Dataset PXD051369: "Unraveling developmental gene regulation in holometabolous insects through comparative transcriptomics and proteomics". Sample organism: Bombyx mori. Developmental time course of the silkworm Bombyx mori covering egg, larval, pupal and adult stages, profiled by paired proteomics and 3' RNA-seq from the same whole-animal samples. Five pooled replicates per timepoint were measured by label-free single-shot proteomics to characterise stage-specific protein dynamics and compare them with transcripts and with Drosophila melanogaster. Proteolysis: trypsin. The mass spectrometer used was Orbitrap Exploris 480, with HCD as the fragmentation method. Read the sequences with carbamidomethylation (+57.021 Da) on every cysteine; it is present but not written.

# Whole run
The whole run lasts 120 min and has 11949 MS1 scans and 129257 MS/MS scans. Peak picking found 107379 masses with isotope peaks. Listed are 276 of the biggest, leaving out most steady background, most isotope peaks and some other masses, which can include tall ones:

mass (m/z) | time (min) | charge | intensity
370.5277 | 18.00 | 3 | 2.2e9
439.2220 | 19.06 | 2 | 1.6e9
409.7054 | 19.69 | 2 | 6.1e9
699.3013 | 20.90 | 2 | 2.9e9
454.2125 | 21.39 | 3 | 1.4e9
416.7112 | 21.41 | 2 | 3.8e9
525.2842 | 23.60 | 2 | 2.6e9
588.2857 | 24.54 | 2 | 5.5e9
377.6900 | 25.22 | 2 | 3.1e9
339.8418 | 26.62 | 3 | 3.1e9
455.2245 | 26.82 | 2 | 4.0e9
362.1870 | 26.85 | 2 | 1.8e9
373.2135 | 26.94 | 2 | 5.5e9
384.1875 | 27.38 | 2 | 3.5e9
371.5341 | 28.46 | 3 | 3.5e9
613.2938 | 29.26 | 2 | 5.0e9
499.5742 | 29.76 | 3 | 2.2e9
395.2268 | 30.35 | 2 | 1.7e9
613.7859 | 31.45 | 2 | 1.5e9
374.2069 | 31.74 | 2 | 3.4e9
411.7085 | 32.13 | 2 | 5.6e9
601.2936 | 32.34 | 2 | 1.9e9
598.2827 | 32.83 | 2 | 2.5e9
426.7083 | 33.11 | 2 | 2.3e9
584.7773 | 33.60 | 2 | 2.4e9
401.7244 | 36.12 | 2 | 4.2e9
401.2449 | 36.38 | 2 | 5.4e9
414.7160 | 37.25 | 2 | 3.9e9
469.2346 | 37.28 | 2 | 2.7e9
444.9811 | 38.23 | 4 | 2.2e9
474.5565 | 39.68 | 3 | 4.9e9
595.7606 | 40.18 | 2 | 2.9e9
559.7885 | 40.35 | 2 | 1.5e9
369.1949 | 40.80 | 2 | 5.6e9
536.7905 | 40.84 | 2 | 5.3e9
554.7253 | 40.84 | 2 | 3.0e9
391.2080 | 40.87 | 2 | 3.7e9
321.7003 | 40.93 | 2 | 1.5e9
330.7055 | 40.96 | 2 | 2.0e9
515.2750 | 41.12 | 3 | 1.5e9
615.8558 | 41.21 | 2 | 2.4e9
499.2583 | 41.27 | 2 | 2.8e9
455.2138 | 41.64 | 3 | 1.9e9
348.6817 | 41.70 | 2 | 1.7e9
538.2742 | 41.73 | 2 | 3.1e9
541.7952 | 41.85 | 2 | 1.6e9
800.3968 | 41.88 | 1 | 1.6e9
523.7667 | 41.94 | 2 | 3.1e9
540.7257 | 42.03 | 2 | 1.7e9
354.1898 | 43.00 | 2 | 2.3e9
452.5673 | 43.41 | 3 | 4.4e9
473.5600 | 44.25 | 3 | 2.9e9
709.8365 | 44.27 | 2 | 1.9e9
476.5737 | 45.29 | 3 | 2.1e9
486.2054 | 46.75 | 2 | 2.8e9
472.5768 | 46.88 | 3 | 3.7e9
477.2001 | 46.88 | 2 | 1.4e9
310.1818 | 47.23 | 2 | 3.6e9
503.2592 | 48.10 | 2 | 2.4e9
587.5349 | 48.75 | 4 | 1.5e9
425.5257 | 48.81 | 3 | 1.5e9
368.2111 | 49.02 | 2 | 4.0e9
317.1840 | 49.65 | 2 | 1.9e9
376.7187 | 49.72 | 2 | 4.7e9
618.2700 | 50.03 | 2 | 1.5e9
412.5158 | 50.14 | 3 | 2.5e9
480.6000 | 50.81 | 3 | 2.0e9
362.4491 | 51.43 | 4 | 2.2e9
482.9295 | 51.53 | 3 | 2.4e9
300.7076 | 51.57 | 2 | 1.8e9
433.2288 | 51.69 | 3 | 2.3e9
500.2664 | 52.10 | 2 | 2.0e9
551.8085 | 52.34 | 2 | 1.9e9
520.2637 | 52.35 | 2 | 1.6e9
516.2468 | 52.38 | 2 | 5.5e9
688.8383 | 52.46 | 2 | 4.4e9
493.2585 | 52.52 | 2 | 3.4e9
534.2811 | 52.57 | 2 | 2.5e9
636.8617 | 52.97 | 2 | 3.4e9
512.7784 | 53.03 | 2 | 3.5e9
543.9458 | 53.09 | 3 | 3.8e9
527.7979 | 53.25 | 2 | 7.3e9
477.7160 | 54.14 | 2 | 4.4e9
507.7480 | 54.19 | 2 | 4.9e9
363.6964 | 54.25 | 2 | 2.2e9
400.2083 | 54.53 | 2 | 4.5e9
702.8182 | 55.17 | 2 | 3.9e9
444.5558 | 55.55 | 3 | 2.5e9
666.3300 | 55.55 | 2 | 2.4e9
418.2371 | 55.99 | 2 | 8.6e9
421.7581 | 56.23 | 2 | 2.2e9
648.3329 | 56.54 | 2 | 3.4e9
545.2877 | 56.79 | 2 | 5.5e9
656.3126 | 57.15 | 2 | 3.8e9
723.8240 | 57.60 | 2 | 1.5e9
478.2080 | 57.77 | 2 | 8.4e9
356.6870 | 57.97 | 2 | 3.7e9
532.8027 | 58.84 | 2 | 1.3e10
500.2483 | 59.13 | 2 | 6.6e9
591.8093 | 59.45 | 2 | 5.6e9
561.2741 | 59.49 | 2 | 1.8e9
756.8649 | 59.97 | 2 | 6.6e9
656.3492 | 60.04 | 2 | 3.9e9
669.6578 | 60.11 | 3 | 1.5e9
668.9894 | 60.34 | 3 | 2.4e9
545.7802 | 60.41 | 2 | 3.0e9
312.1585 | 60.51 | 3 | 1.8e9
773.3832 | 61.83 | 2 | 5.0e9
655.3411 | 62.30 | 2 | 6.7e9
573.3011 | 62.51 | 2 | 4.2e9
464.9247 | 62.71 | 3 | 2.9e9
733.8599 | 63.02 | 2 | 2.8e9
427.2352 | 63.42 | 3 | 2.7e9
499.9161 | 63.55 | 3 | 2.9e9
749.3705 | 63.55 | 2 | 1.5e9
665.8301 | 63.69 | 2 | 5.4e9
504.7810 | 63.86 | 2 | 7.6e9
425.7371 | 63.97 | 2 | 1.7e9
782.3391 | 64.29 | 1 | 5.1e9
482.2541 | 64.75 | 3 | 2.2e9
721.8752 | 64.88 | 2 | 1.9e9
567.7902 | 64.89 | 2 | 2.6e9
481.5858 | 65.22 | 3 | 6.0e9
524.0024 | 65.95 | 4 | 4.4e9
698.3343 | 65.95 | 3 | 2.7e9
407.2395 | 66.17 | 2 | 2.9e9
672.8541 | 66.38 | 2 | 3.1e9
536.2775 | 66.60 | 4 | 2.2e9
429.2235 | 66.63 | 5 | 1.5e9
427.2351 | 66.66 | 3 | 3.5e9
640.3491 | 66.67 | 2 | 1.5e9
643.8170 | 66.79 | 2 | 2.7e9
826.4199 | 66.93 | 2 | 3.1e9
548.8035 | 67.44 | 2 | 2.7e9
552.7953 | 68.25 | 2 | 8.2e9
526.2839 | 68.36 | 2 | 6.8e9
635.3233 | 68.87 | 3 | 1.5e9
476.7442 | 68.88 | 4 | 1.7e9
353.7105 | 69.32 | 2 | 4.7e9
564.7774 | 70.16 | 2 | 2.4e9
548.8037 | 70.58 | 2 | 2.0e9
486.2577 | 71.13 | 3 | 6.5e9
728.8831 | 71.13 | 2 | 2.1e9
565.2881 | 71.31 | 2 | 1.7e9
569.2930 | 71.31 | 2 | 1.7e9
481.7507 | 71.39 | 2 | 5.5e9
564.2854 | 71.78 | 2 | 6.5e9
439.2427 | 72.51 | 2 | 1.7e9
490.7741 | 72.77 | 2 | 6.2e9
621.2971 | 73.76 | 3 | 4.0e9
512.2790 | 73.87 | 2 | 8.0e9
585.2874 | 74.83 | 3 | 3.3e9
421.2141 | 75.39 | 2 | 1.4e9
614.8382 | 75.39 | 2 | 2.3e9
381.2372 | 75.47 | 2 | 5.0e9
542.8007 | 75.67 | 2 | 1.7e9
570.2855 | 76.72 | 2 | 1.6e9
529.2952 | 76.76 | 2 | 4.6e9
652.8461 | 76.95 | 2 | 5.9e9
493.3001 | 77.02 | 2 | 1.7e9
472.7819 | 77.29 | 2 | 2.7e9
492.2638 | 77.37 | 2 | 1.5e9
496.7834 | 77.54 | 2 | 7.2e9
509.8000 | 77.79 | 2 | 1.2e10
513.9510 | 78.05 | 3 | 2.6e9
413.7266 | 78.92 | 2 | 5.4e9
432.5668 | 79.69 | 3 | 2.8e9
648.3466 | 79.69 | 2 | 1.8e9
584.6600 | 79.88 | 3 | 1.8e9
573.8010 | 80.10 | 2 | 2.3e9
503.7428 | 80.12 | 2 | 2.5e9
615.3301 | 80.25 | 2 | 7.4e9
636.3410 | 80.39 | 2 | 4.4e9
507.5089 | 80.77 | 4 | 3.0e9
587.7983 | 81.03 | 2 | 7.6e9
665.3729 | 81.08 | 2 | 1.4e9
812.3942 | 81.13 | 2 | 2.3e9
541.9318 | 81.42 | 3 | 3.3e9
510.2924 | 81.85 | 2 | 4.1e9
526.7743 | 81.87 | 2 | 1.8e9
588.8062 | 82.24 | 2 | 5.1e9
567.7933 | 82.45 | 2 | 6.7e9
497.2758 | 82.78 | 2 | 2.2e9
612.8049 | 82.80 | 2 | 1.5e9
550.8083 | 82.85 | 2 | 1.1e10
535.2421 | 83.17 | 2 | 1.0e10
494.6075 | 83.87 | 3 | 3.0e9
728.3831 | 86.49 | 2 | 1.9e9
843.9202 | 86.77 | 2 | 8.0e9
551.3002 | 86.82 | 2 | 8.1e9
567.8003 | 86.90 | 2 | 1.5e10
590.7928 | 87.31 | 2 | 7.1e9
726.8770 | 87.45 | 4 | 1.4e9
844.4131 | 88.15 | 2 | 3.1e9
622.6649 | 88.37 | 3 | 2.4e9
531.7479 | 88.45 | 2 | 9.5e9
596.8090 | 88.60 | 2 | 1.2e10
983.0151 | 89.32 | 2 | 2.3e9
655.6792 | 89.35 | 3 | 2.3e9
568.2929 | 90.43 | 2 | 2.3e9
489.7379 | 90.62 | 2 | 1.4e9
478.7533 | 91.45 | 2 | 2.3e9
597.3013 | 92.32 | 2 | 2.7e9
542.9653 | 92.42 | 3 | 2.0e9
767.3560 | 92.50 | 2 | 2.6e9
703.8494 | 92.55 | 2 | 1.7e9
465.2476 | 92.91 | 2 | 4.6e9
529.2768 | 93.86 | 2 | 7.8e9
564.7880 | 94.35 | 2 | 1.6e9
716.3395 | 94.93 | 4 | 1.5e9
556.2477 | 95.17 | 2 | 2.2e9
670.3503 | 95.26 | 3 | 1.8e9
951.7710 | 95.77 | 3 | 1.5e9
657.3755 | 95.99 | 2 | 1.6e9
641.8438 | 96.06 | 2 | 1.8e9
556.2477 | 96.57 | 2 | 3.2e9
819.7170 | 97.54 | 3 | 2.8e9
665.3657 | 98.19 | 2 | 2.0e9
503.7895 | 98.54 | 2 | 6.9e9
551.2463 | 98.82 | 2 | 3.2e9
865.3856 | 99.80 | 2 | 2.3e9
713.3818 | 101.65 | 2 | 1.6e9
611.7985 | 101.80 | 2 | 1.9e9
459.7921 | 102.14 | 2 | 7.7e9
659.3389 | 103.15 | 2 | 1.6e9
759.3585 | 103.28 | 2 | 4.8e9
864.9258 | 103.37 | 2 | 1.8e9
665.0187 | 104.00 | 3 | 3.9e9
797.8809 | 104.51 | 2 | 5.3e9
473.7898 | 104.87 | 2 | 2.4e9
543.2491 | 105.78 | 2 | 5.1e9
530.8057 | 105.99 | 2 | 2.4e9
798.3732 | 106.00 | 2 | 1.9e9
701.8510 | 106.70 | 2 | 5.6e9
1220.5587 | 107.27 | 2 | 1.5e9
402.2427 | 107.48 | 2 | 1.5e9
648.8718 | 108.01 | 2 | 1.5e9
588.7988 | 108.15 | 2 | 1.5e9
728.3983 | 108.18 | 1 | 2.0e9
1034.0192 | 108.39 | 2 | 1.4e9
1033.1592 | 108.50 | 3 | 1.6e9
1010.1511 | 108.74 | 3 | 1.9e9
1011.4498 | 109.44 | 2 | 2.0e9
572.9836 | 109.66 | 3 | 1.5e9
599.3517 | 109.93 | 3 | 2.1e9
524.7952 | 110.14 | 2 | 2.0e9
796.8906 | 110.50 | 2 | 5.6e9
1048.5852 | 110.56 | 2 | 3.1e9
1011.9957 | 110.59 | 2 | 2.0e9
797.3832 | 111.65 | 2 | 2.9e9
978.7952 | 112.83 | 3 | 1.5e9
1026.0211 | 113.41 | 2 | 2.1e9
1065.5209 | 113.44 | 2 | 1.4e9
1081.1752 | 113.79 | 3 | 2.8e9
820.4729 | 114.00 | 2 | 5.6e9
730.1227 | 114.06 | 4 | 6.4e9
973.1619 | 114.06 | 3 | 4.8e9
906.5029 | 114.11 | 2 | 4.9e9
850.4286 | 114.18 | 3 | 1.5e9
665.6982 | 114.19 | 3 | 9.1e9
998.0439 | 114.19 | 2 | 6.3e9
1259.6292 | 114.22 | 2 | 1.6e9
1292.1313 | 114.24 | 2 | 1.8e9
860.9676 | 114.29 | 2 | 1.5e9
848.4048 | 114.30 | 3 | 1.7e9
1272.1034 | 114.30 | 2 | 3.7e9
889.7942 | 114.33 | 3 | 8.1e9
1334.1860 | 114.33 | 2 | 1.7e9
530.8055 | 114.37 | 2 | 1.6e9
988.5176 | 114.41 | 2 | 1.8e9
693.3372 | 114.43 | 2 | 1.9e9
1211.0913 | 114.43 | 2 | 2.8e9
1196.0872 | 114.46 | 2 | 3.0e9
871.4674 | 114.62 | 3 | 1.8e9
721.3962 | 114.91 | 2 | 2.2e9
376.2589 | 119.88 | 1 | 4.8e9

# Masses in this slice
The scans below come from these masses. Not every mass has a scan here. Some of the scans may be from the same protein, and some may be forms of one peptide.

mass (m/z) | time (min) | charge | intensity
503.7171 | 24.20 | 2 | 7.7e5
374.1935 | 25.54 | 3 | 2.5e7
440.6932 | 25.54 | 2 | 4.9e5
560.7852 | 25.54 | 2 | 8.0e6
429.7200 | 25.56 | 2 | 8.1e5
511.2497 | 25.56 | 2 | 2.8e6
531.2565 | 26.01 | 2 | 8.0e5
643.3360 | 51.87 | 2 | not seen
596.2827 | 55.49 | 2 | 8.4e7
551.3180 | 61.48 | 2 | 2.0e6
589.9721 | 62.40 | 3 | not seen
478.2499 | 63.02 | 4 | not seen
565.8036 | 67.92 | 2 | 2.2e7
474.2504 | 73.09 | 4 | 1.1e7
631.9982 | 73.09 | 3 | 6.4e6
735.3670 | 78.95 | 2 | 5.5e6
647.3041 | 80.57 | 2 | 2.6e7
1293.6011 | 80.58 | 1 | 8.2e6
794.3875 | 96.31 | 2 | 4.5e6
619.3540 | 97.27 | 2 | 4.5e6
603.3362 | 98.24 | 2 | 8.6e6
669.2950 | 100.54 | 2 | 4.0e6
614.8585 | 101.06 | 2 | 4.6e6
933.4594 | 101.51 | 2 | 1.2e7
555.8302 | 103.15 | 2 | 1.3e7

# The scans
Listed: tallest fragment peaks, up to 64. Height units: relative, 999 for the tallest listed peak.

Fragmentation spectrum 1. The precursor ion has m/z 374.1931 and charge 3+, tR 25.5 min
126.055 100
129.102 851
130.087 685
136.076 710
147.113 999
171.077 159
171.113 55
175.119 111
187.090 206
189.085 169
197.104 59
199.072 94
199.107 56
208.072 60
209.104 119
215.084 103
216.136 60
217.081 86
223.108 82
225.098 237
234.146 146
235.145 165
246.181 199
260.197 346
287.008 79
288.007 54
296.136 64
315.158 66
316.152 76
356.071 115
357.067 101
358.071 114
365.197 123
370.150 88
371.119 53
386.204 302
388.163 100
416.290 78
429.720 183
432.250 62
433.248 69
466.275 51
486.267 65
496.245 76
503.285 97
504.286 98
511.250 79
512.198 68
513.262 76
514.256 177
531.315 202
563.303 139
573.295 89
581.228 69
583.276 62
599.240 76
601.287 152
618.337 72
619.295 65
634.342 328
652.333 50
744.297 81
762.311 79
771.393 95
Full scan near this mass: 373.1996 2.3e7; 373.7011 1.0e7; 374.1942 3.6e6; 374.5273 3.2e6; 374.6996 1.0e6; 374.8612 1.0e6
Marked peaks: 147.113 is y1 +K; 260.197 is y2 +L; 563.303 is y5 +SSE; 634.342 is y6 +A; 771.393 is y7 +H; 386.204 is y7^2; 429.720 is y8^2 +S; 511.250 is y9^2 +Y; 129.102 is y1-H2O; 130.087 is y1-NH3; 235.145 is a2; 189.085 is internal-SE-CO; 197.104 is internal-SH-CO; 199.072 is internal-SE-H2O; 209.104 is internal-HA; 217.081 is internal-SE; 225.098 is internal-SH; 296.136 is internal-SHA; 370.150 is internal-YSH-H2O; 388.163 is internal-YSH; 136.076 is immonium Y
Rank 1: VYSHASSELK
Confidence: 0.99

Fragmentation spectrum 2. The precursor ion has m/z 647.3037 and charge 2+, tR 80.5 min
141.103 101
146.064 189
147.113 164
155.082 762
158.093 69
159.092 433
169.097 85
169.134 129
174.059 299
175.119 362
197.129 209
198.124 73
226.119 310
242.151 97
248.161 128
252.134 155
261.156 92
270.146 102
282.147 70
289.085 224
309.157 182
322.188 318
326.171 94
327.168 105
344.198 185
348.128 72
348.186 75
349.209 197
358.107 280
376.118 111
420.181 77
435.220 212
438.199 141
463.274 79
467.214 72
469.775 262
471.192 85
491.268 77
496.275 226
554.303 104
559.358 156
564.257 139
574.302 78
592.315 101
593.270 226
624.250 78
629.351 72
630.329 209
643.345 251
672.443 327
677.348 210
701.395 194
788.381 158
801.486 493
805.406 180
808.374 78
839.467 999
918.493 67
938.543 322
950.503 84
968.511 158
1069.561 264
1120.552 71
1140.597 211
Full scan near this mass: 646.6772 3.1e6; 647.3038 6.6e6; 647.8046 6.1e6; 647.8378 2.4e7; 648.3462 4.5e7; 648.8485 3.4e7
Marked peaks: 147.113 is y1 +K; 261.156 is y2 +N; 348.186 is y3 +S; 435.220 is y4 +S; 677.348 is y6 +LE; 805.406 is y7 +Q; 918.493 is y8 +L; 1120.552 is y10 +DS; 174.059 is b1 +[Acetyl]-M; 289.085 is b2 +D; 376.118 is b3 +S; 788.381 is y7-NH3; 358.107 is b3-H2O; 471.192 is b4-H2O; 146.064 is a1
Rank 1: [Acetyl]-MDSLQLESSNK
Confidence: 0.99

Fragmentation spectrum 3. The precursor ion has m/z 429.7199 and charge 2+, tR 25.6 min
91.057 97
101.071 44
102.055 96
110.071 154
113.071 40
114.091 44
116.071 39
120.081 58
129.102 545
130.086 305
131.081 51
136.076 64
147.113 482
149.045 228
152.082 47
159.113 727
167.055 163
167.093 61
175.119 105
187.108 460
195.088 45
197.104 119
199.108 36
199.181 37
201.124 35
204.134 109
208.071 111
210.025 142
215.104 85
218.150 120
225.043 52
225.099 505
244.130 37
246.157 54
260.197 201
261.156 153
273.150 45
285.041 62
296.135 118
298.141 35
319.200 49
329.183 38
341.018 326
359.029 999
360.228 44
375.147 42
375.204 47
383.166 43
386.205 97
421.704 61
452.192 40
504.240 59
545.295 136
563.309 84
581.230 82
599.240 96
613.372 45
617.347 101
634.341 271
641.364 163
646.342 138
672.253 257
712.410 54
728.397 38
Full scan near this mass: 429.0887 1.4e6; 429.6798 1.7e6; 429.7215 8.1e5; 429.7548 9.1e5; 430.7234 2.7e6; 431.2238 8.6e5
Against scan 1, this peptide measures about 262.13 Da lighter. The two peak together, so the shorter may have broken off the longer in the ion source. Recurring here: that scan's y1, y2, y5, y6 and y7^2.
Marked peaks: 147.113 is y1 +K; 260.197 is y2 +L; 563.309 is y5 +SSE; 634.341 is y6 +A; 386.205 is y7^2 +H; 225.099 is b2 +SH; 296.135 is b3 +A; 383.166 is b4 +S; 599.240 is b6 +SE; 129.102 is y1-H2O; 130.086 is y1-NH3; 545.295 is y5-H2O; 273.150 is y5-H2O^2; 452.192 is b5-H2O; 581.230 is b6-H2O; 197.104 is a2; 102.055 is immonium E; 110.071 is immonium H
Rank 1: SHASSELK
Confidence: 0.99

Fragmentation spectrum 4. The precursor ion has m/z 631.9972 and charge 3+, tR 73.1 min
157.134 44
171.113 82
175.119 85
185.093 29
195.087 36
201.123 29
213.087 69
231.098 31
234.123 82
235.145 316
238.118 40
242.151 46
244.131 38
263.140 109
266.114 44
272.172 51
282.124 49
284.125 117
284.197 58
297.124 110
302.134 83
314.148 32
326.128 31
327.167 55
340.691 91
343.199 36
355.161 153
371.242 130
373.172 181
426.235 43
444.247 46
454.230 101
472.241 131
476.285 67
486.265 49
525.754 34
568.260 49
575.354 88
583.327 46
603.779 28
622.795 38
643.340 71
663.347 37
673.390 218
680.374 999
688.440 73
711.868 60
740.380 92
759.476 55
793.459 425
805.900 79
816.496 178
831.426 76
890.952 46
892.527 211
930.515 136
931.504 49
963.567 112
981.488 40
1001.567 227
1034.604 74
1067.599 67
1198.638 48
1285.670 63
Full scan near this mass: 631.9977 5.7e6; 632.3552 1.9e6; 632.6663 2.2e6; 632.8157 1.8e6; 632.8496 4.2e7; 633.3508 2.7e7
Marked peaks: 175.119 is y1 +R; 476.285 is y4 +STL; 575.354 is y5 +V; 688.440 is y6 +L; 759.476 is y7 +A; 816.496 is y8 +G; 1067.599 is y11 +GGH; 1198.638 is y12 +M; 1285.670 is y13 +S; 643.340 is y13^2; 711.868 is y14^2 +H; 740.380 is y15^2 +G; 805.900 is y16^2 +M; 890.952 is y18^2 +GI; 171.113 is b2 +IG; 284.197 is b3 +I; 568.260 is b12^2; 603.779 is b13^2 +A; 371.242 is y3-H2O; 242.151 is internal-GAL; 326.128 is internal-MGH
Rank 1: IGIMGHSMGGHGALVSTLR
Confidence: 0.99
Probably co-isolated: ETAAVIPPDVPR, 2+, precursor 632.85. Ions: 231.098 is b2; 272.172 is y2; 302.134 is b3; 373.172 is b4; 472.241 is b5; 486.265 is y4; 680.374 is y6; 793.459 is y7; 892.527 is y8; 963.567 is y9; 1034.604 is y10

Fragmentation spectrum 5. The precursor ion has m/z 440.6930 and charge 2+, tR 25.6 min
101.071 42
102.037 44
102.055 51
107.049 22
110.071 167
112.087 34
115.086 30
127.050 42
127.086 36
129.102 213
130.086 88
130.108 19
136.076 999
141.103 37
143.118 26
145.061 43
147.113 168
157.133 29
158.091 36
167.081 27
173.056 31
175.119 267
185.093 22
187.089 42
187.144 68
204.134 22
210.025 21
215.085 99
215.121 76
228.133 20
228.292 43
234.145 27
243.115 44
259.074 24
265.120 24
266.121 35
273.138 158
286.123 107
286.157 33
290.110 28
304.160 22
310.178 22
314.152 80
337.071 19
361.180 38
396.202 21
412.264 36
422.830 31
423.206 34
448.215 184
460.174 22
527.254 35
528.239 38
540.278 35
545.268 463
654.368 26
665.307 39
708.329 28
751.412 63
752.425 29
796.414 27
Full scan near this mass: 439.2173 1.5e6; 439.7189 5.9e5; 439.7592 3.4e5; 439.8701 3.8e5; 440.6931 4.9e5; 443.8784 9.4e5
Marked peaks: 175.119 is y1 +R; 361.180 is y3 +AD; 448.215 is y4 +S; 545.268 is y5 +P; 273.138 is y5^2; 708.329 is y6 +Y; 173.056 is b2 +GD; 158.091 is y1-NH3; 527.254 is y5-H2O; 528.239 is y5-NH3; 145.061 is a2; 167.081 is internal-PS-H2O; 185.093 is internal-PS; 112.087 is immonium R-NH3; 136.076 is immonium Y
Rank 1: GDYPSADR
Confidence: 0.85
Also possible: none of these (confidence 0.15)

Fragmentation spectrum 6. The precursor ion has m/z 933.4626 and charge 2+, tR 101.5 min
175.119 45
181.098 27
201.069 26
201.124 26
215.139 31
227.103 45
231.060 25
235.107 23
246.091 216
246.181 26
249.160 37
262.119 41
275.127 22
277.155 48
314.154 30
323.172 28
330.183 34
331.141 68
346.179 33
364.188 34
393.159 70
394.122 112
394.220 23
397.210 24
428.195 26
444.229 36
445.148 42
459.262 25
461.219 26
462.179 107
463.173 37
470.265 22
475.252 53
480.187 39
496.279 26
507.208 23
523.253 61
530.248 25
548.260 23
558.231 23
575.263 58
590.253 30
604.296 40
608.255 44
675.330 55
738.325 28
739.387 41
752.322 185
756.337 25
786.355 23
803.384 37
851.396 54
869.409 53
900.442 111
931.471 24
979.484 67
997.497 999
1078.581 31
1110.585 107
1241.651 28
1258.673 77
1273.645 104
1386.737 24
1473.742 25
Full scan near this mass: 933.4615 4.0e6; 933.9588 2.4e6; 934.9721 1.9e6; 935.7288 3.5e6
Marked peaks: 246.181 is y2 +VK; 475.252 is y5 +GGD; 604.296 is y6 +E; 675.330 is y7 +A; 803.384 is y8 +Q; 900.442 is y9 +P; 997.497 is y10 +P; 1110.585 is y11 +L; 1273.645 is y12 +Y; 1386.737 is y13 +I; 1473.742 is y14 +S; 246.091 is b2 +MN; 393.159 is b3 +F; 480.187 is b4 +S; 756.337 is b6 +IY; 869.409 is b7 +L; 786.355 is y8-NH3; 979.484 is y10-H2O; 462.179 is b4-H2O; 575.263 is b5-H2O; 738.325 is b6-H2O; 201.124 is internal-SI; 235.107 is internal-FS; 249.160 is internal-IY-CO; 262.119 is internal-NF; 277.155 is internal-IY; 323.172 is internal-PPQ; 346.179 is internal-SIY-H2O; 364.188 is internal-SIY; 523.253 is internal-PPQAE
Rank 1: MNFSIYLPPQAEGGDVK
Confidence: 0.99

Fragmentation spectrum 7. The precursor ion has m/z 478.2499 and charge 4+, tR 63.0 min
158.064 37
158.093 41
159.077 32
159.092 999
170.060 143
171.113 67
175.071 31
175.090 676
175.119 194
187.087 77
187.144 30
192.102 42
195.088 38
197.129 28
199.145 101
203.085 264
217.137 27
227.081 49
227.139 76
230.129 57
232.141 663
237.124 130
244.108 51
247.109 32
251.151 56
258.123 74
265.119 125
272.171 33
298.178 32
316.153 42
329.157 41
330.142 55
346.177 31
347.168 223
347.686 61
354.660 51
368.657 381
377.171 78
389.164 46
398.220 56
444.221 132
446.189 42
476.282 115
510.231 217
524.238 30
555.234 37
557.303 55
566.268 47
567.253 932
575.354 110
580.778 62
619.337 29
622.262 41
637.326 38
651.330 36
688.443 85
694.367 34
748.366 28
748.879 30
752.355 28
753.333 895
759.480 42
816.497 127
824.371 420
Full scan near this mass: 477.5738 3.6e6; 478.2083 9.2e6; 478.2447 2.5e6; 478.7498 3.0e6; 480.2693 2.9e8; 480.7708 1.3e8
Relative to scan 4, this peptide measures about 16.00 Da heavier. Shared peaks include scan 4's b2, y1, y4, y5, y6, y7 and y8. Shifted by that mass, divided by the ion's charge: scan 4's y13^2 to 651.330, y15^2 to 748.366.
Marked peaks: 175.119 is y1 +R; 476.282 is y4 +STL; 575.354 is y5 +V; 688.443 is y6 +L; 759.480 is y7 +A; 816.497 is y8 +G; 651.330 is y13^2; 748.366 is y15^2 +GH; 171.113 is b2 +IG; 158.093 is y1-NH3; 230.129 is y4-NH3^2; 619.337 is y13-CH4SO^2; 567.253 is b12-H2O^2; 752.355 is b16-H2O^2; 637.326 is prec^3
Rank 1: IGIMGHSM[Oxidation]GGHGALVSTLR
Confidence: 0.90
Also possible: IGIM[Oxidation]GHSMGGHGALVSTLR (confidence 0.10)
Too few site-determining ions to place the modification firmly.

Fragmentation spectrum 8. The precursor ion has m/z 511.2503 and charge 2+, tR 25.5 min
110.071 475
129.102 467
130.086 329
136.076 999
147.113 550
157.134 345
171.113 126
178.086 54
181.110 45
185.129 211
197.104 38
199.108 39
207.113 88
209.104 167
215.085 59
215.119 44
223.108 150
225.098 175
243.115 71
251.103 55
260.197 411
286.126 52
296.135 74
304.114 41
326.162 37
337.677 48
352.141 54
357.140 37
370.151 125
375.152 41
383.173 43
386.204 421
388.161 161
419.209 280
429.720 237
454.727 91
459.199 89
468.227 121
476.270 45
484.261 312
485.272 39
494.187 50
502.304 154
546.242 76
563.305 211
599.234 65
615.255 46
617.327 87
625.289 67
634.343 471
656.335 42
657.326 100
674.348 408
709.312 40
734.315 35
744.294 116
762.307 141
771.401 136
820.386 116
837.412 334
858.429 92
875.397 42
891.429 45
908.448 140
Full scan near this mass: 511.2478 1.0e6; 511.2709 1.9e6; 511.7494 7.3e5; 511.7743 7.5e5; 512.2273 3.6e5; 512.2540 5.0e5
Against scan 1, this peptide measures about 99.07 Da lighter. The two peak together, so the shorter may have broken off the longer in the ion source. The peaks in common include that scan's y1, y2, y5, y6, y7, y7^2 and y8^2.
Marked peaks: 147.113 is y1 +K; 260.197 is y2 +L; 476.270 is y4 +SE; 563.305 is y5 +S; 634.343 is y6 +A; 771.401 is y7 +H; 386.204 is y7^2; 858.429 is y8 +S; 429.720 is y8^2; 251.103 is b2 +YS; 388.161 is b3 +H; 459.199 is b4 +A; 762.307 is b7 +SSE; 875.397 is b8 +L; 129.102 is y1-H2O; 130.086 is y1-NH3; 370.151 is b3-H2O; 615.255 is b6-H2O; 744.294 is b7-H2O; 223.108 is a2; 734.315 is a7; 181.110 is internal-HA-CO; 197.104 is internal-SH-CO; 209.104 is internal-HA; 225.098 is internal-SH; 296.135 is internal-SHA; 304.114 is internal-SSE; 375.152 is internal-ASSE; 110.071 is immonium H; 136.076 is immonium Y
Rank 1: YSHASSELK
Confidence: 0.99

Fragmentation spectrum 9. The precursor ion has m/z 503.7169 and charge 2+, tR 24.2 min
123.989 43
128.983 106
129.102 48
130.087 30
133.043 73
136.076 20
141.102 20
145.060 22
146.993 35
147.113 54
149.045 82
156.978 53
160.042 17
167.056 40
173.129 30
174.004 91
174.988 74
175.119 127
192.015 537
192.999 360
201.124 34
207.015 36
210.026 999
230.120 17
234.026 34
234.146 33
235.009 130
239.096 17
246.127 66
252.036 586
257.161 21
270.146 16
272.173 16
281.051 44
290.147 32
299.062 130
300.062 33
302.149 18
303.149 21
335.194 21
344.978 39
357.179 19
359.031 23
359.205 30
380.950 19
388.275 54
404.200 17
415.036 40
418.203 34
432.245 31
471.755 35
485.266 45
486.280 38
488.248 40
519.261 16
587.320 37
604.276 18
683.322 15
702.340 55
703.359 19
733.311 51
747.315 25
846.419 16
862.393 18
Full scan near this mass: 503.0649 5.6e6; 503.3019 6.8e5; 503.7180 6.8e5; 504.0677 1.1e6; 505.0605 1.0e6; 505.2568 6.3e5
Marked peaks: 175.119 is y1 +R; 272.173 is y2 +P; 359.205 is y3 +S; 488.248 is y4 +E; 587.320 is y5 +V; 702.340 is y6 +D; 145.060 is b2 +SG; 133.043 is immonium C(cam)
Rank 1: SGCDVESPR
Confidence: 0.90

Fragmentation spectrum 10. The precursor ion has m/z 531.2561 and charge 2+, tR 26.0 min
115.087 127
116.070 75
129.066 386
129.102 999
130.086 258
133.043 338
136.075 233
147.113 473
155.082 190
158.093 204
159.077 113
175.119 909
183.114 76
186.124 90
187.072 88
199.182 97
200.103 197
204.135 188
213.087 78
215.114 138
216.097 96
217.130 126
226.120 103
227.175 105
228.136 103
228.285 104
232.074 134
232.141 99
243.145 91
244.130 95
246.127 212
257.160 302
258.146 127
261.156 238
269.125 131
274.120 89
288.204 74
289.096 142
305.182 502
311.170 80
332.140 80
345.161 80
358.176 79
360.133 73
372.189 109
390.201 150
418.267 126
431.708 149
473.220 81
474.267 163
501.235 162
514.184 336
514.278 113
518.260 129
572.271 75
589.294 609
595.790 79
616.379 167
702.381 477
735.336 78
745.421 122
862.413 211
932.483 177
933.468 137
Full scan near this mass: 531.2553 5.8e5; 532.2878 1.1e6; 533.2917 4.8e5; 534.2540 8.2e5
Marked peaks: 147.113 is y1 +K; 261.156 is y2 +N; 390.201 is y3 +E; 518.260 is y4 +Q; 589.294 is y5 +A; 702.381 is y6 +L; 862.413 is y7 +C; 431.708 is y7^2; 129.066 is b2 +AG; 200.103 is b3 +A; 360.133 is b4 +C; 473.220 is b5 +L; 129.102 is y1-H2O; 130.086 is y1-NH3; 243.145 is y2-H2O; 244.130 is y2-NH3; 372.189 is y3-H2O; 501.235 is y4-NH3; 572.271 is y5-NH3; 332.140 is a4; 289.096 is internal-GAC; 345.161 is internal-ACL; 133.043 is immonium C(cam)
Rank 1: AGACLAQENK
Confidence: 0.99

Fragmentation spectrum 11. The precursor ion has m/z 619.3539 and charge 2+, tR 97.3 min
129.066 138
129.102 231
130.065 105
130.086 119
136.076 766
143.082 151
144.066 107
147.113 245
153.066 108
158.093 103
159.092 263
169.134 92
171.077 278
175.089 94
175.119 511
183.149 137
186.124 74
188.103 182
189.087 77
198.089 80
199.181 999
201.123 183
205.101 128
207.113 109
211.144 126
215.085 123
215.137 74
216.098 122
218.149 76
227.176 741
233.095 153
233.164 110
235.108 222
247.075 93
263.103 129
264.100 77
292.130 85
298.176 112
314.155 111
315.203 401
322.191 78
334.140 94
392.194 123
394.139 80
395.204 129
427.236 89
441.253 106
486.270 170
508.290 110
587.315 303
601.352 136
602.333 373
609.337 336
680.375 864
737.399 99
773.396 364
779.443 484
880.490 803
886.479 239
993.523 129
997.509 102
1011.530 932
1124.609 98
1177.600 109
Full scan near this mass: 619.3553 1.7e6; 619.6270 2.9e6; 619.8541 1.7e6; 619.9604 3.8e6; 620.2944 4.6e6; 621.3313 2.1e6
Marked peaks: 175.119 is y1 +R; 395.204 is y3 +YG; 508.290 is y4 +L; 609.337 is y5 +T; 680.375 is y6 +A; 779.443 is y7 +V; 880.490 is y8 +T; 1011.530 is y9 +M; 1124.609 is y10 +L; 227.176 is b2 +LL; 158.093 is y1-NH3; 993.523 is y9-H2O; 441.253 is b4-H2O; 199.181 is a2; 201.123 is internal-TV; 205.101 is internal-MT-CO; 215.085 is internal-MT-H2O; 215.137 is internal-TL; 233.095 is internal-MT; 136.076 is immonium Y
Rank 1: LLMTVATLYGR
Confidence: 0.99

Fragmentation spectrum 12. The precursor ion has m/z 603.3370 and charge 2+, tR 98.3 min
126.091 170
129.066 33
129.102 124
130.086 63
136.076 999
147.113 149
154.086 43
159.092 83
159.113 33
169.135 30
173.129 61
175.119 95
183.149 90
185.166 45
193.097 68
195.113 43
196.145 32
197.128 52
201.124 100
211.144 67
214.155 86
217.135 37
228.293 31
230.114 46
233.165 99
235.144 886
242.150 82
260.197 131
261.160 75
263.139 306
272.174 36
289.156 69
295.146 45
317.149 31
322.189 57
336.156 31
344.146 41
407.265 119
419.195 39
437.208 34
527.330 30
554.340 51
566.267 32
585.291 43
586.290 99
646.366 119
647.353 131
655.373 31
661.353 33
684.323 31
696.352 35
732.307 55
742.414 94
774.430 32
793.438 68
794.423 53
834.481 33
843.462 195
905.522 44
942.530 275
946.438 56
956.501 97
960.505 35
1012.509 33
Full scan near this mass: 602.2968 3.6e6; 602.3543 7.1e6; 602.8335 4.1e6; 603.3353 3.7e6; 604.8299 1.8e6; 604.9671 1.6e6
Marked peaks: 147.113 is y1 +K; 260.197 is y2 +L; 407.265 is y3 +F; 554.340 is y4 +F; 742.414 is y6 +ST; 843.462 is y7 +T; 942.530 is y8 +V; 263.139 is b2 +YV; 129.102 is y1-H2O; 130.086 is y1-NH3; 235.144 is a2; 173.129 is internal-VT-CO; 201.124 is internal-VT; 233.165 is internal-FL-CO; 261.160 is internal-FL; 295.146 is internal-FF; 336.156 is internal-STF; 136.076 is immonium Y
Rank 1: YVVTSTFFLK as its M+1 isotope
Confidence: 0.99

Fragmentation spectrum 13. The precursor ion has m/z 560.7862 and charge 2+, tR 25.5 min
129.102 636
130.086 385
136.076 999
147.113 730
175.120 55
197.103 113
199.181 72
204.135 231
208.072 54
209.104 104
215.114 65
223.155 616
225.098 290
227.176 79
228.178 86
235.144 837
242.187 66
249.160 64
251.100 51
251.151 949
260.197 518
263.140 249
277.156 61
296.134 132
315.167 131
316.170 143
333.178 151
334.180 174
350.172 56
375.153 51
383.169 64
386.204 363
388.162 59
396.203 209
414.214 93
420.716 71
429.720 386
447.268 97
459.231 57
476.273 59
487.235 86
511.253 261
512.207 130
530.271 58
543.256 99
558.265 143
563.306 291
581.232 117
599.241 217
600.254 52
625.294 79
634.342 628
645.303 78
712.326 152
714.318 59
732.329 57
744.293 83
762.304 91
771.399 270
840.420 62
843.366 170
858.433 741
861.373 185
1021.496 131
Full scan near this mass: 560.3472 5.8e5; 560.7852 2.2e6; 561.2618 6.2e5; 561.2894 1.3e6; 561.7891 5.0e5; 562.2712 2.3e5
Same neutral mass as scan 1, in a different charge state and at about the same time. Shared peaks include scan 1's y1, y2, y5, y6, y7, y7^2, y8^2 and y9^2.
Marked peaks: 147.113 is y1 +K; 260.197 is y2 +L; 476.273 is y4 +SE; 563.306 is y5 +S; 634.342 is y6 +A; 771.399 is y7 +H; 386.204 is y7^2; 858.433 is y8 +S; 429.720 is y8^2; 1021.496 is y9 +Y; 511.253 is y9^2; 263.140 is b2 +VY; 350.172 is b3 +S; 487.235 is b4 +H; 558.265 is b5 +A; 645.303 is b6 +S; 732.329 is b7 +S; 861.373 is b8 +E; 129.102 is y1-H2O; 130.086 is y1-NH3; 242.187 is y2-H2O; 840.420 is y8-H2O; 420.716 is y8-H2O^2; 714.318 is b7-H2O; 843.366 is b8-H2O; 235.144 is a2; 530.271 is a5; 197.103 is internal-SH-CO; 209.104 is internal-HA; 225.098 is internal-SH; 296.134 is internal-SHA; 375.153 is internal-ASSE; 383.169 is internal-SHAS; 388.162 is internal-YSH; 136.076 is immonium Y
Rank 1: VYSHASSELK
Confidence: 0.99

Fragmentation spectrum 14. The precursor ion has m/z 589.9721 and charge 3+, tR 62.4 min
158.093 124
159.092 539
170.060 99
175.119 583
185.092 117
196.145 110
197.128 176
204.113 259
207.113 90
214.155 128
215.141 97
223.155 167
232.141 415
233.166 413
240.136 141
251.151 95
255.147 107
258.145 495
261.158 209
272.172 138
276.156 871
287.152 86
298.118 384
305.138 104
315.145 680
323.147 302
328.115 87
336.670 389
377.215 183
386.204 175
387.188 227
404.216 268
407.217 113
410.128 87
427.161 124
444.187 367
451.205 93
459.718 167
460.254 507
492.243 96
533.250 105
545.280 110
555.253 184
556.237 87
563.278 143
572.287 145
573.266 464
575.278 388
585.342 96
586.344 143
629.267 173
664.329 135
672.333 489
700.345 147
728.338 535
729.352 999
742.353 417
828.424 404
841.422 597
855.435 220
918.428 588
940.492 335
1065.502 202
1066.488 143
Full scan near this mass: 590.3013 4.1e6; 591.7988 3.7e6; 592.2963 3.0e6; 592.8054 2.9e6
Marked peaks: 175.119 is y1 +R; 272.172 is y2 +P; 460.254 is y4 +TS; 575.278 is y5 +D; 672.333 is y6 +P; 336.670 is y6^2; 729.352 is y7 +G; 828.424 is y8 +V; 629.267 is b6; 728.338 is b7 +V; 841.422 is b8 +I; 940.492 is b9 +V; 158.093 is y1-NH3; 255.147 is y2-NH3; 207.113 is a2; 700.345 is a7
Rank 1: YAAEHGVIVVGPDTSPR
Confidence: 0.99

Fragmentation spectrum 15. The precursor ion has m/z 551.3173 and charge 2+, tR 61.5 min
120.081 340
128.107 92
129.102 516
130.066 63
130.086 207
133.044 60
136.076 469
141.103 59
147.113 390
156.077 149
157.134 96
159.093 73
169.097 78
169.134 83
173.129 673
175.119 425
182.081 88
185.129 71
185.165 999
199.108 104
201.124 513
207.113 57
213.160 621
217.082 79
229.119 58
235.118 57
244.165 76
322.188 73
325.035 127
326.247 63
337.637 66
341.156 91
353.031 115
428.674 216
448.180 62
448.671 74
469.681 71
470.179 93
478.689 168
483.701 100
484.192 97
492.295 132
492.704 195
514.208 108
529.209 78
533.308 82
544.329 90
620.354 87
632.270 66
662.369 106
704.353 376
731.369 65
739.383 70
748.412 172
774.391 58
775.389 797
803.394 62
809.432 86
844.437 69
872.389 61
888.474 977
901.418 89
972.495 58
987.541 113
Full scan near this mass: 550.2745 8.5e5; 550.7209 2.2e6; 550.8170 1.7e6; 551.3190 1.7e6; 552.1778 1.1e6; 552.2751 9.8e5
Marked peaks: 175.119 is y1 +R; 704.353 is y5; 775.389 is y6 +A; 888.474 is y7 +I; 987.541 is y8 +V; 213.160 is b2 +IV; 326.247 is b3 +I; 185.165 is a2; 133.044 is immonium C(cam)
Rank 1: IVIACQQLR as its M+1 isotope
Confidence: 0.99

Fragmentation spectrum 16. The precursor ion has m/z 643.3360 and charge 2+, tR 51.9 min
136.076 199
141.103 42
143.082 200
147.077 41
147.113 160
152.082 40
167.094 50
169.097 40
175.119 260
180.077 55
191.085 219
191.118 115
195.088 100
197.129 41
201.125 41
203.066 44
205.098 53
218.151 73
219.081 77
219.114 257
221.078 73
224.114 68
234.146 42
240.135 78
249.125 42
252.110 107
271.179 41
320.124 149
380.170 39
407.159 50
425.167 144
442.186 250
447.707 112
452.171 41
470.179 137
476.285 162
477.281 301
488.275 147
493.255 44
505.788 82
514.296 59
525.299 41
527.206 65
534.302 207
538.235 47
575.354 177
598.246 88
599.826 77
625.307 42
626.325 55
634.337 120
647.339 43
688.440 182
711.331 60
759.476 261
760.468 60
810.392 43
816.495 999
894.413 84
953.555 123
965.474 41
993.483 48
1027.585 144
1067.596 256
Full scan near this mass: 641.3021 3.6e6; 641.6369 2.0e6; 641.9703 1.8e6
Against scan 4, this peptide measures about 608.31 Da lighter. The peaks in common include scan 4's y1, y4, y5, y6, y7, y8 and y11.
Marked peaks: 175.119 is y1 +R; 476.285 is y4 +STL; 575.354 is y5 +V; 688.440 is y6 +L; 759.476 is y7 +A; 816.495 is y8 +G; 953.555 is y9 +H; 477.281 is y9^2; 505.788 is y10^2 +G; 1067.596 is y11 +G; 534.302 is y11^2; 599.826 is y12^2 +M; 219.081 is b2 +SM; 470.179 is b5 +GGH; 527.206 is b6 +G; 598.246 is b7 +A; 711.331 is b8 +L; 810.392 is b9 +V; 271.179 is y2-NH3; 525.299 is y11-H2O^2; 452.171 is b5-H2O; 191.085 is a2; 442.186 is a5; 634.337 is prec-H2O^2; 167.094 is internal-GH-CO; 195.088 is internal-GH; 252.110 is internal-GGH
Rank 1: SMGGHGALVSTLR
Confidence: 0.99

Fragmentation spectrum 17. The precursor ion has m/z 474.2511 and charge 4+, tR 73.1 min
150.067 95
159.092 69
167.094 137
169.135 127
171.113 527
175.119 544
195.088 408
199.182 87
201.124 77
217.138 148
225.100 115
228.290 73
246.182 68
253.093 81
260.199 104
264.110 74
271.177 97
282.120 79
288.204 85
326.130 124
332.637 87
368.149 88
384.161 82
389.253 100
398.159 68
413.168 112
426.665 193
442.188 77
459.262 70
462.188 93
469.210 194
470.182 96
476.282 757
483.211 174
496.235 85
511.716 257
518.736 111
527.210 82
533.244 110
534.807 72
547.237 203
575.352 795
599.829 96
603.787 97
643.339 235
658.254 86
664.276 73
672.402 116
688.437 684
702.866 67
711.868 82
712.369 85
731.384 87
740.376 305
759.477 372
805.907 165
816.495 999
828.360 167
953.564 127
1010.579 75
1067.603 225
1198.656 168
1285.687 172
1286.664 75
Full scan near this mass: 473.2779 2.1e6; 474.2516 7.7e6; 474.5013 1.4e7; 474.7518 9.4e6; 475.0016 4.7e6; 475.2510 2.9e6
Same neutral mass as scan 4, in a different charge state and at about the same time. Shared peaks include that scan's y8, y11, y12, y13, y13^2, y14^2, y15^2 and y16^2.
Marked peaks: 175.119 is y1 +R; 288.204 is y2 +L; 389.253 is y3 +T; 476.282 is y4 +S; 575.352 is y5 +V; 688.437 is y6 +L; 759.477 is y7 +A; 816.495 is y8 +G; 953.564 is y9 +H; 1010.579 is y10 +G; 1067.603 is y11 +G; 1198.656 is y12 +M; 599.829 is y12^2; 1285.687 is y13 +S; 643.339 is y13^2; 711.868 is y14^2 +H; 740.376 is y15^2 +G; 805.907 is y16^2 +M; 171.113 is b2 +IG; 603.787 is b13^2; 271.177 is y2-NH3; 459.262 is y4-NH3; 702.866 is y14-H2O^2; 731.384 is y15-H2O^2; 167.094 is internal-GH-CO; 195.088 is internal-GH; 225.100 is internal-HS; 264.110 is internal-GHS-H2O; 282.120 is internal-GHS; 326.130 is internal-MGH; 712.369 is y14^2 isotope
Rank 1: IGIMGHSMGGHGALVSTLR
Confidence: 0.99

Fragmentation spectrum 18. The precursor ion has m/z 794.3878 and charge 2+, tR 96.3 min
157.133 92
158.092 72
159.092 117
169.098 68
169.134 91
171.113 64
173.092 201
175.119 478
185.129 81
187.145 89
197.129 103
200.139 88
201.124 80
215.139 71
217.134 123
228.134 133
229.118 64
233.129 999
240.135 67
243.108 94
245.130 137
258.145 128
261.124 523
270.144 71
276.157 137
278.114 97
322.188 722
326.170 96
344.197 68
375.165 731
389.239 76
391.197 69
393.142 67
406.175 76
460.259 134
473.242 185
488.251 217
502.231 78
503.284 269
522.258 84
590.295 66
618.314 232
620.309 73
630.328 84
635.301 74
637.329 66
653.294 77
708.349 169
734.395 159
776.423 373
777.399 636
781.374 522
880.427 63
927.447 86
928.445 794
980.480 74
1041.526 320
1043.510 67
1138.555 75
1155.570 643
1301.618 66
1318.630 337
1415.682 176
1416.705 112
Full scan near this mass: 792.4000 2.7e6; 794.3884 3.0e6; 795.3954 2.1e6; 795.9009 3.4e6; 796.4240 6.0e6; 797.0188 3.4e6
Marked peaks: 276.157 is y2 +EK; 389.239 is y3 +L; 503.284 is y4 +N; 618.314 is y5 +D; 781.374 is y6 +Y; 391.197 is y6^2; 928.445 is y7 +F; 1041.526 is y8 +L; 1155.570 is y9 +N; 1318.630 is y10 +Y; 1415.682 is y11 +P; 708.349 is y11^2; 173.092 is b2 +TA; 270.144 is b3 +P; 258.145 is y2-H2O; 1138.555 is y9-NH3; 1301.618 is y10-NH3; 375.165 is internal-PYN; 393.142 is internal-YDN; 488.251 is internal-PYNL
Rank 1: TAPYNLFYDNLEK
Confidence: 0.99

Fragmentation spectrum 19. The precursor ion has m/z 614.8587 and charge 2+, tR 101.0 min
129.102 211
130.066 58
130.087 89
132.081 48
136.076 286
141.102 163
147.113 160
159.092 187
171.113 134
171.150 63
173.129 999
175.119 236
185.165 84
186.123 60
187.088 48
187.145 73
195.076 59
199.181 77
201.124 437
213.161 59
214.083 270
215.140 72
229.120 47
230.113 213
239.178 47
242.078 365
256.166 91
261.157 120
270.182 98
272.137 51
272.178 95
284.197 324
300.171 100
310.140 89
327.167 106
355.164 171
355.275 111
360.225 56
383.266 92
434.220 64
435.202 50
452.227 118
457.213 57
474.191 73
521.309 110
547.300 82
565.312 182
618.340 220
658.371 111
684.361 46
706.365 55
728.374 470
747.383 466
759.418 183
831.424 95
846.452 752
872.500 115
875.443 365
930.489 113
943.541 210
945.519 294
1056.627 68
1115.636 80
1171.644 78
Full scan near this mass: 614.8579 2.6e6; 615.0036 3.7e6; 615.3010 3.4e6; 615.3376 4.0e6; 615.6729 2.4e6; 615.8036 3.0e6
Marked peaks: 175.119 is y1 +R; 434.220 is y3 +CV; 547.300 is y4 +L; 618.340 is y5 +A; 747.383 is y6 +E; 846.452 is y7 +V; 945.519 is y8 +V; 171.113 is b2 +LG; 284.197 is b3 +L; 383.266 is b4 +V; 270.182 is internal-GLV
Rank 1: LGLVVEALCVR
Confidence: 0.99

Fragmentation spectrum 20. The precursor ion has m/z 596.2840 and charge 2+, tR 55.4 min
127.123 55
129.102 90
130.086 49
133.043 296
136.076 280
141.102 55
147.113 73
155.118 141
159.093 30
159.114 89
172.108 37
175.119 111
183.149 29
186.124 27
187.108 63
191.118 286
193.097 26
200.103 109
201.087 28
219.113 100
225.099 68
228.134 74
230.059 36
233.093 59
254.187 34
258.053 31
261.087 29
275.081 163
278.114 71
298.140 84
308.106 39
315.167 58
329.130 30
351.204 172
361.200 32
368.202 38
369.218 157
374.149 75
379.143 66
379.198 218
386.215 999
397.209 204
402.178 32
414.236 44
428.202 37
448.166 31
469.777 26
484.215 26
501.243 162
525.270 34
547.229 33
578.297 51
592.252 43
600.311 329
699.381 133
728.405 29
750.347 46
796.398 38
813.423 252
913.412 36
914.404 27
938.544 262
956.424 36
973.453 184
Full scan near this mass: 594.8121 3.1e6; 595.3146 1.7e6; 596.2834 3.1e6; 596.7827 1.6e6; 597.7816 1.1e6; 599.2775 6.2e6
Marked peaks: 175.119 is y1 +R; 386.215 is y3 +PN; 501.243 is y4 +D; 600.311 is y5 +V; 699.381 is y6 +V; 813.423 is y7 +N; 973.453 is y8 +C; 219.113 is b2 +AF; 379.143 is b3 +C; 592.252 is b5 +NV; 368.202 is y3-H2O; 484.215 is y4-NH3; 796.398 is y7-NH3; 956.424 is y8-NH3; 191.118 is a2; 275.081 is internal-CN; 308.106 is internal-FC; 374.149 is internal-CNV; 133.043 is immonium C(cam)
Rank 1: AFCNVVDPNR
Confidence: 0.99

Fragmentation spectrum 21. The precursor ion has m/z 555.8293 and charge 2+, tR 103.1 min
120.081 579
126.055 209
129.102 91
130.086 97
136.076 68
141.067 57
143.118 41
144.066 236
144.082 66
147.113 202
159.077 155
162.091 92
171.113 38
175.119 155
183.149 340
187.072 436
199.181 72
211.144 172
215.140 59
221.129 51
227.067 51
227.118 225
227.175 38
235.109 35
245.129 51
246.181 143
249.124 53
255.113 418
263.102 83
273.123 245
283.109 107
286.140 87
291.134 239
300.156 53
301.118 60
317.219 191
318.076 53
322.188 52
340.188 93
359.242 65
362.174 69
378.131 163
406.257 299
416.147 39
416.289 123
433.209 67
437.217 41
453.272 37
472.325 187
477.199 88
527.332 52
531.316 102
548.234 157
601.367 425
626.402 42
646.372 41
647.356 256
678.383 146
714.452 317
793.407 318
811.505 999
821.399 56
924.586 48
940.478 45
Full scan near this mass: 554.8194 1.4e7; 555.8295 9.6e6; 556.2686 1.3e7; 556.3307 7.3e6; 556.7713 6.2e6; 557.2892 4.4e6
Marked peaks: 175.119 is y1 +R; 359.242 is y3 +AL; 472.325 is y4 +L; 601.367 is y5 +E; 714.452 is y6 +L; 811.505 is y7 +P; 406.257 is y7^2; 924.586 is y8 +L; 187.072 is b2 +GE; 300.156 is b3 +L; 159.077 is a2; 340.188 is internal-ELP; 453.272 is internal-ELPL
Rank 1: GELPLELALR
Confidence: 0.99

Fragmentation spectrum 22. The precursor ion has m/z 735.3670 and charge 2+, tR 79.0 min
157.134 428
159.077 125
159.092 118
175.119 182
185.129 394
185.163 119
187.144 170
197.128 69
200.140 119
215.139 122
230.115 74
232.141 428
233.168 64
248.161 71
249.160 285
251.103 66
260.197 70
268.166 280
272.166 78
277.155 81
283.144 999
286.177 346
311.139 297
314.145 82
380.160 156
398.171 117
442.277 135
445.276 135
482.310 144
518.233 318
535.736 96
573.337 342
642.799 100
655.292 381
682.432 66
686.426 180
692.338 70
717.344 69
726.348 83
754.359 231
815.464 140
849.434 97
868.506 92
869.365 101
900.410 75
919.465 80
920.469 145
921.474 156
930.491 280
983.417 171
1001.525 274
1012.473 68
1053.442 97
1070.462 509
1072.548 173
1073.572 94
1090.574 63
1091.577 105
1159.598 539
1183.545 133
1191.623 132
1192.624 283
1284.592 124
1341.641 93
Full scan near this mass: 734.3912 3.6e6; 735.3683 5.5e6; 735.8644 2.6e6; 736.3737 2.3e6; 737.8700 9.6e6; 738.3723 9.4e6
Marked peaks: 260.197 is y2 +LK; 445.276 is y4 +NA; 573.337 is y6 +GA; 686.426 is y7 +I; 815.464 is y8 +E; 930.491 is y9 +D; 1001.525 is y10 +A; 1159.598 is y12 +SA; 311.139 is b2 +FY; 398.171 is b3 +S; 380.160 is b3-H2O; 283.144 is a2; 230.115 is internal-SAA; 314.145 is internal-GANA
Rank 1: FYSAADEIGANALK
Confidence: 0.99

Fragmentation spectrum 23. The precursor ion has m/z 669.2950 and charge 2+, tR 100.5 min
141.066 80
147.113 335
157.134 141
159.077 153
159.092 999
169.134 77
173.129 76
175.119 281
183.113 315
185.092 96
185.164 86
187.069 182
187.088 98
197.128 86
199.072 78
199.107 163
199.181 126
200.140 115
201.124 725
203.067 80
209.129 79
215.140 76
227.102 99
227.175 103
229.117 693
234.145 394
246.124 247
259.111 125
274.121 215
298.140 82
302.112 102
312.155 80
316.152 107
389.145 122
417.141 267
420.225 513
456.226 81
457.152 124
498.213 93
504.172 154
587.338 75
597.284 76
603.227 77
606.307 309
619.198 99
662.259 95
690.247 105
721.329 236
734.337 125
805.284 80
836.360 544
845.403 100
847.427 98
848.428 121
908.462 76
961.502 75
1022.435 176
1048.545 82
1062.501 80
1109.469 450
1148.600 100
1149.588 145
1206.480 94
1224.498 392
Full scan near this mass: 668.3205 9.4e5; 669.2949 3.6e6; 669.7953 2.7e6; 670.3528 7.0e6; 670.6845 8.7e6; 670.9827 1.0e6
Marked peaks: 147.113 is y1 +K; 234.145 is y2 +S; 420.225 is y3 +W; 606.307 is y4 +W; 721.329 is y5 +D; 836.360 is y6 +D; 1022.435 is y7 +W; 1109.469 is y8 +S; 1224.498 is y9 +D; 229.117 is b2 +ID; 316.152 is b3 +S; 1206.480 is y9-H2O; 298.140 is b3-H2O; 201.124 is a2; 203.067 is internal-DS; 246.124 is internal-SW-CO; 274.121 is internal-SW; 302.112 is internal-WD; 389.145 is internal-DSW; 417.141 is internal-WDD; 504.172 is internal-DSWD; 159.092 is immonium W
Rank 1: IDSWDDWWSK
Confidence: 0.99

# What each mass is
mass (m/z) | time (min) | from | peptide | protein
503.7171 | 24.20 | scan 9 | SGCDVESPR | Rabankyrin-5 (A0A8R2R314)
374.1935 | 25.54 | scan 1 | VYSHASSELK | S-formylglutathione hydrolase (A0A8R2AJN6)
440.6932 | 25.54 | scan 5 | GDYPSADR | Rabankyrin-5 (A0A8R2R314)
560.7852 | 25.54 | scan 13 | VYSHASSELK | S-formylglutathione hydrolase (A0A8R2AJN6)
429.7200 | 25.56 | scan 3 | SHASSELK | S-formylglutathione hydrolase (A0A8R2AJN6)
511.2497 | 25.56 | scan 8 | YSHASSELK | S-formylglutathione hydrolase (A0A8R2AJN6)
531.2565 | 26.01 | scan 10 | AGACLAQENK | Rabankyrin-5 (A0A8R2R314)
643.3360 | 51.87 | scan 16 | SMGGHGALVSTLR | S-formylglutathione hydrolase (A0A8R2AJN6)
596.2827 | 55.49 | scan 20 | AFCNVVDPNR | S-formylglutathione hydrolase (A0A8R2AJN6)
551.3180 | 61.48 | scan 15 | IVIACQQLR as its M+1 isotope | C-CAP/cofactor C-like domain-containing protein (A0A8R2M1H5)
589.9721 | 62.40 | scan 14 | YAAEHGVIVVGPDTSPR | S-formylglutathione hydrolase (A0A8R2AJN6)
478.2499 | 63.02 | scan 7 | IGIMGHSM[Oxidation]GGHGALVSTLR (site uncertain) | S-formylglutathione hydrolase (A0A8R2AJN6)
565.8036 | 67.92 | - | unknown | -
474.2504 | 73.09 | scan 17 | IGIMGHSMGGHGALVSTLR | S-formylglutathione hydrolase (A0A8R2AJN6)
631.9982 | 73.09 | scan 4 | IGIMGHSMGGHGALVSTLR | S-formylglutathione hydrolase (A0A8R2AJN6)
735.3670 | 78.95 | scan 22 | FYSAADEIGANALK | Rabankyrin-5 (A0A8R2R314)
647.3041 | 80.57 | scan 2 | [Acetyl]-MDSLQLESSNK | S-formylglutathione hydrolase (A0A8R2AJN6)
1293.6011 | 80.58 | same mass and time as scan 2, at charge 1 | [Acetyl]-MDSLQLESSNK | S-formylglutathione hydrolase (A0A8R2AJN6)
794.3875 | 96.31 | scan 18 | TAPYNLFYDNLEK | C-CAP/cofactor C-like domain-containing protein (A0A8R2M1H5)
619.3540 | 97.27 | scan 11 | LLMTVATLYGR | Rabankyrin-5 (A0A8R2R314)
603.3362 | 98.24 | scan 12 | YVVTSTFFLK as its M+1 isotope | C-CAP/cofactor C-like domain-containing protein (A0A8R2M1H5)
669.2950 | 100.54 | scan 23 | IDSWDDWWSK | C-CAP/cofactor C-like domain-containing protein (A0A8R2M1H5)
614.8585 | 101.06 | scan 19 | LGLVVEALCVR | Rabankyrin-5 (A0A8R2R314)
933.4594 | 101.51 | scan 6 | MNFSIYLPPQAEGGDVK | S-formylglutathione hydrolase (A0A8R2AJN6)
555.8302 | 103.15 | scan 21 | GELPLELALR | Rabankyrin-5 (A0A8R2R314)

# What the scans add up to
- Scans 1, 2, 3, 4, 6, 7, 8, 13, 14, 16, 17 and 20: 9 peptides of S-formylglutathione hydrolase (A0A8R2AJN6). These scans cover residues 1-11, 19-28, 31-47, 73-89 and 138-166 of its 287 residues.
- Scans 5, 9, 10, 11, 19, 21 and 22: 7 peptides of Rabankyrin-5 (A0A8R2R314). These scans cover residues 53-63, 169-182, 255-264, 581-588, 701-711, 781-789 and 1100-1109 of its 1202 residues.
- Scans 12, 15, 18 and 23: 4 peptides of C-CAP/cofactor C-like domain-containing protein (A0A8R2M1H5). These scans cover residues 142-151, 289-297, 324-336 and 377-386 of its 389 residues.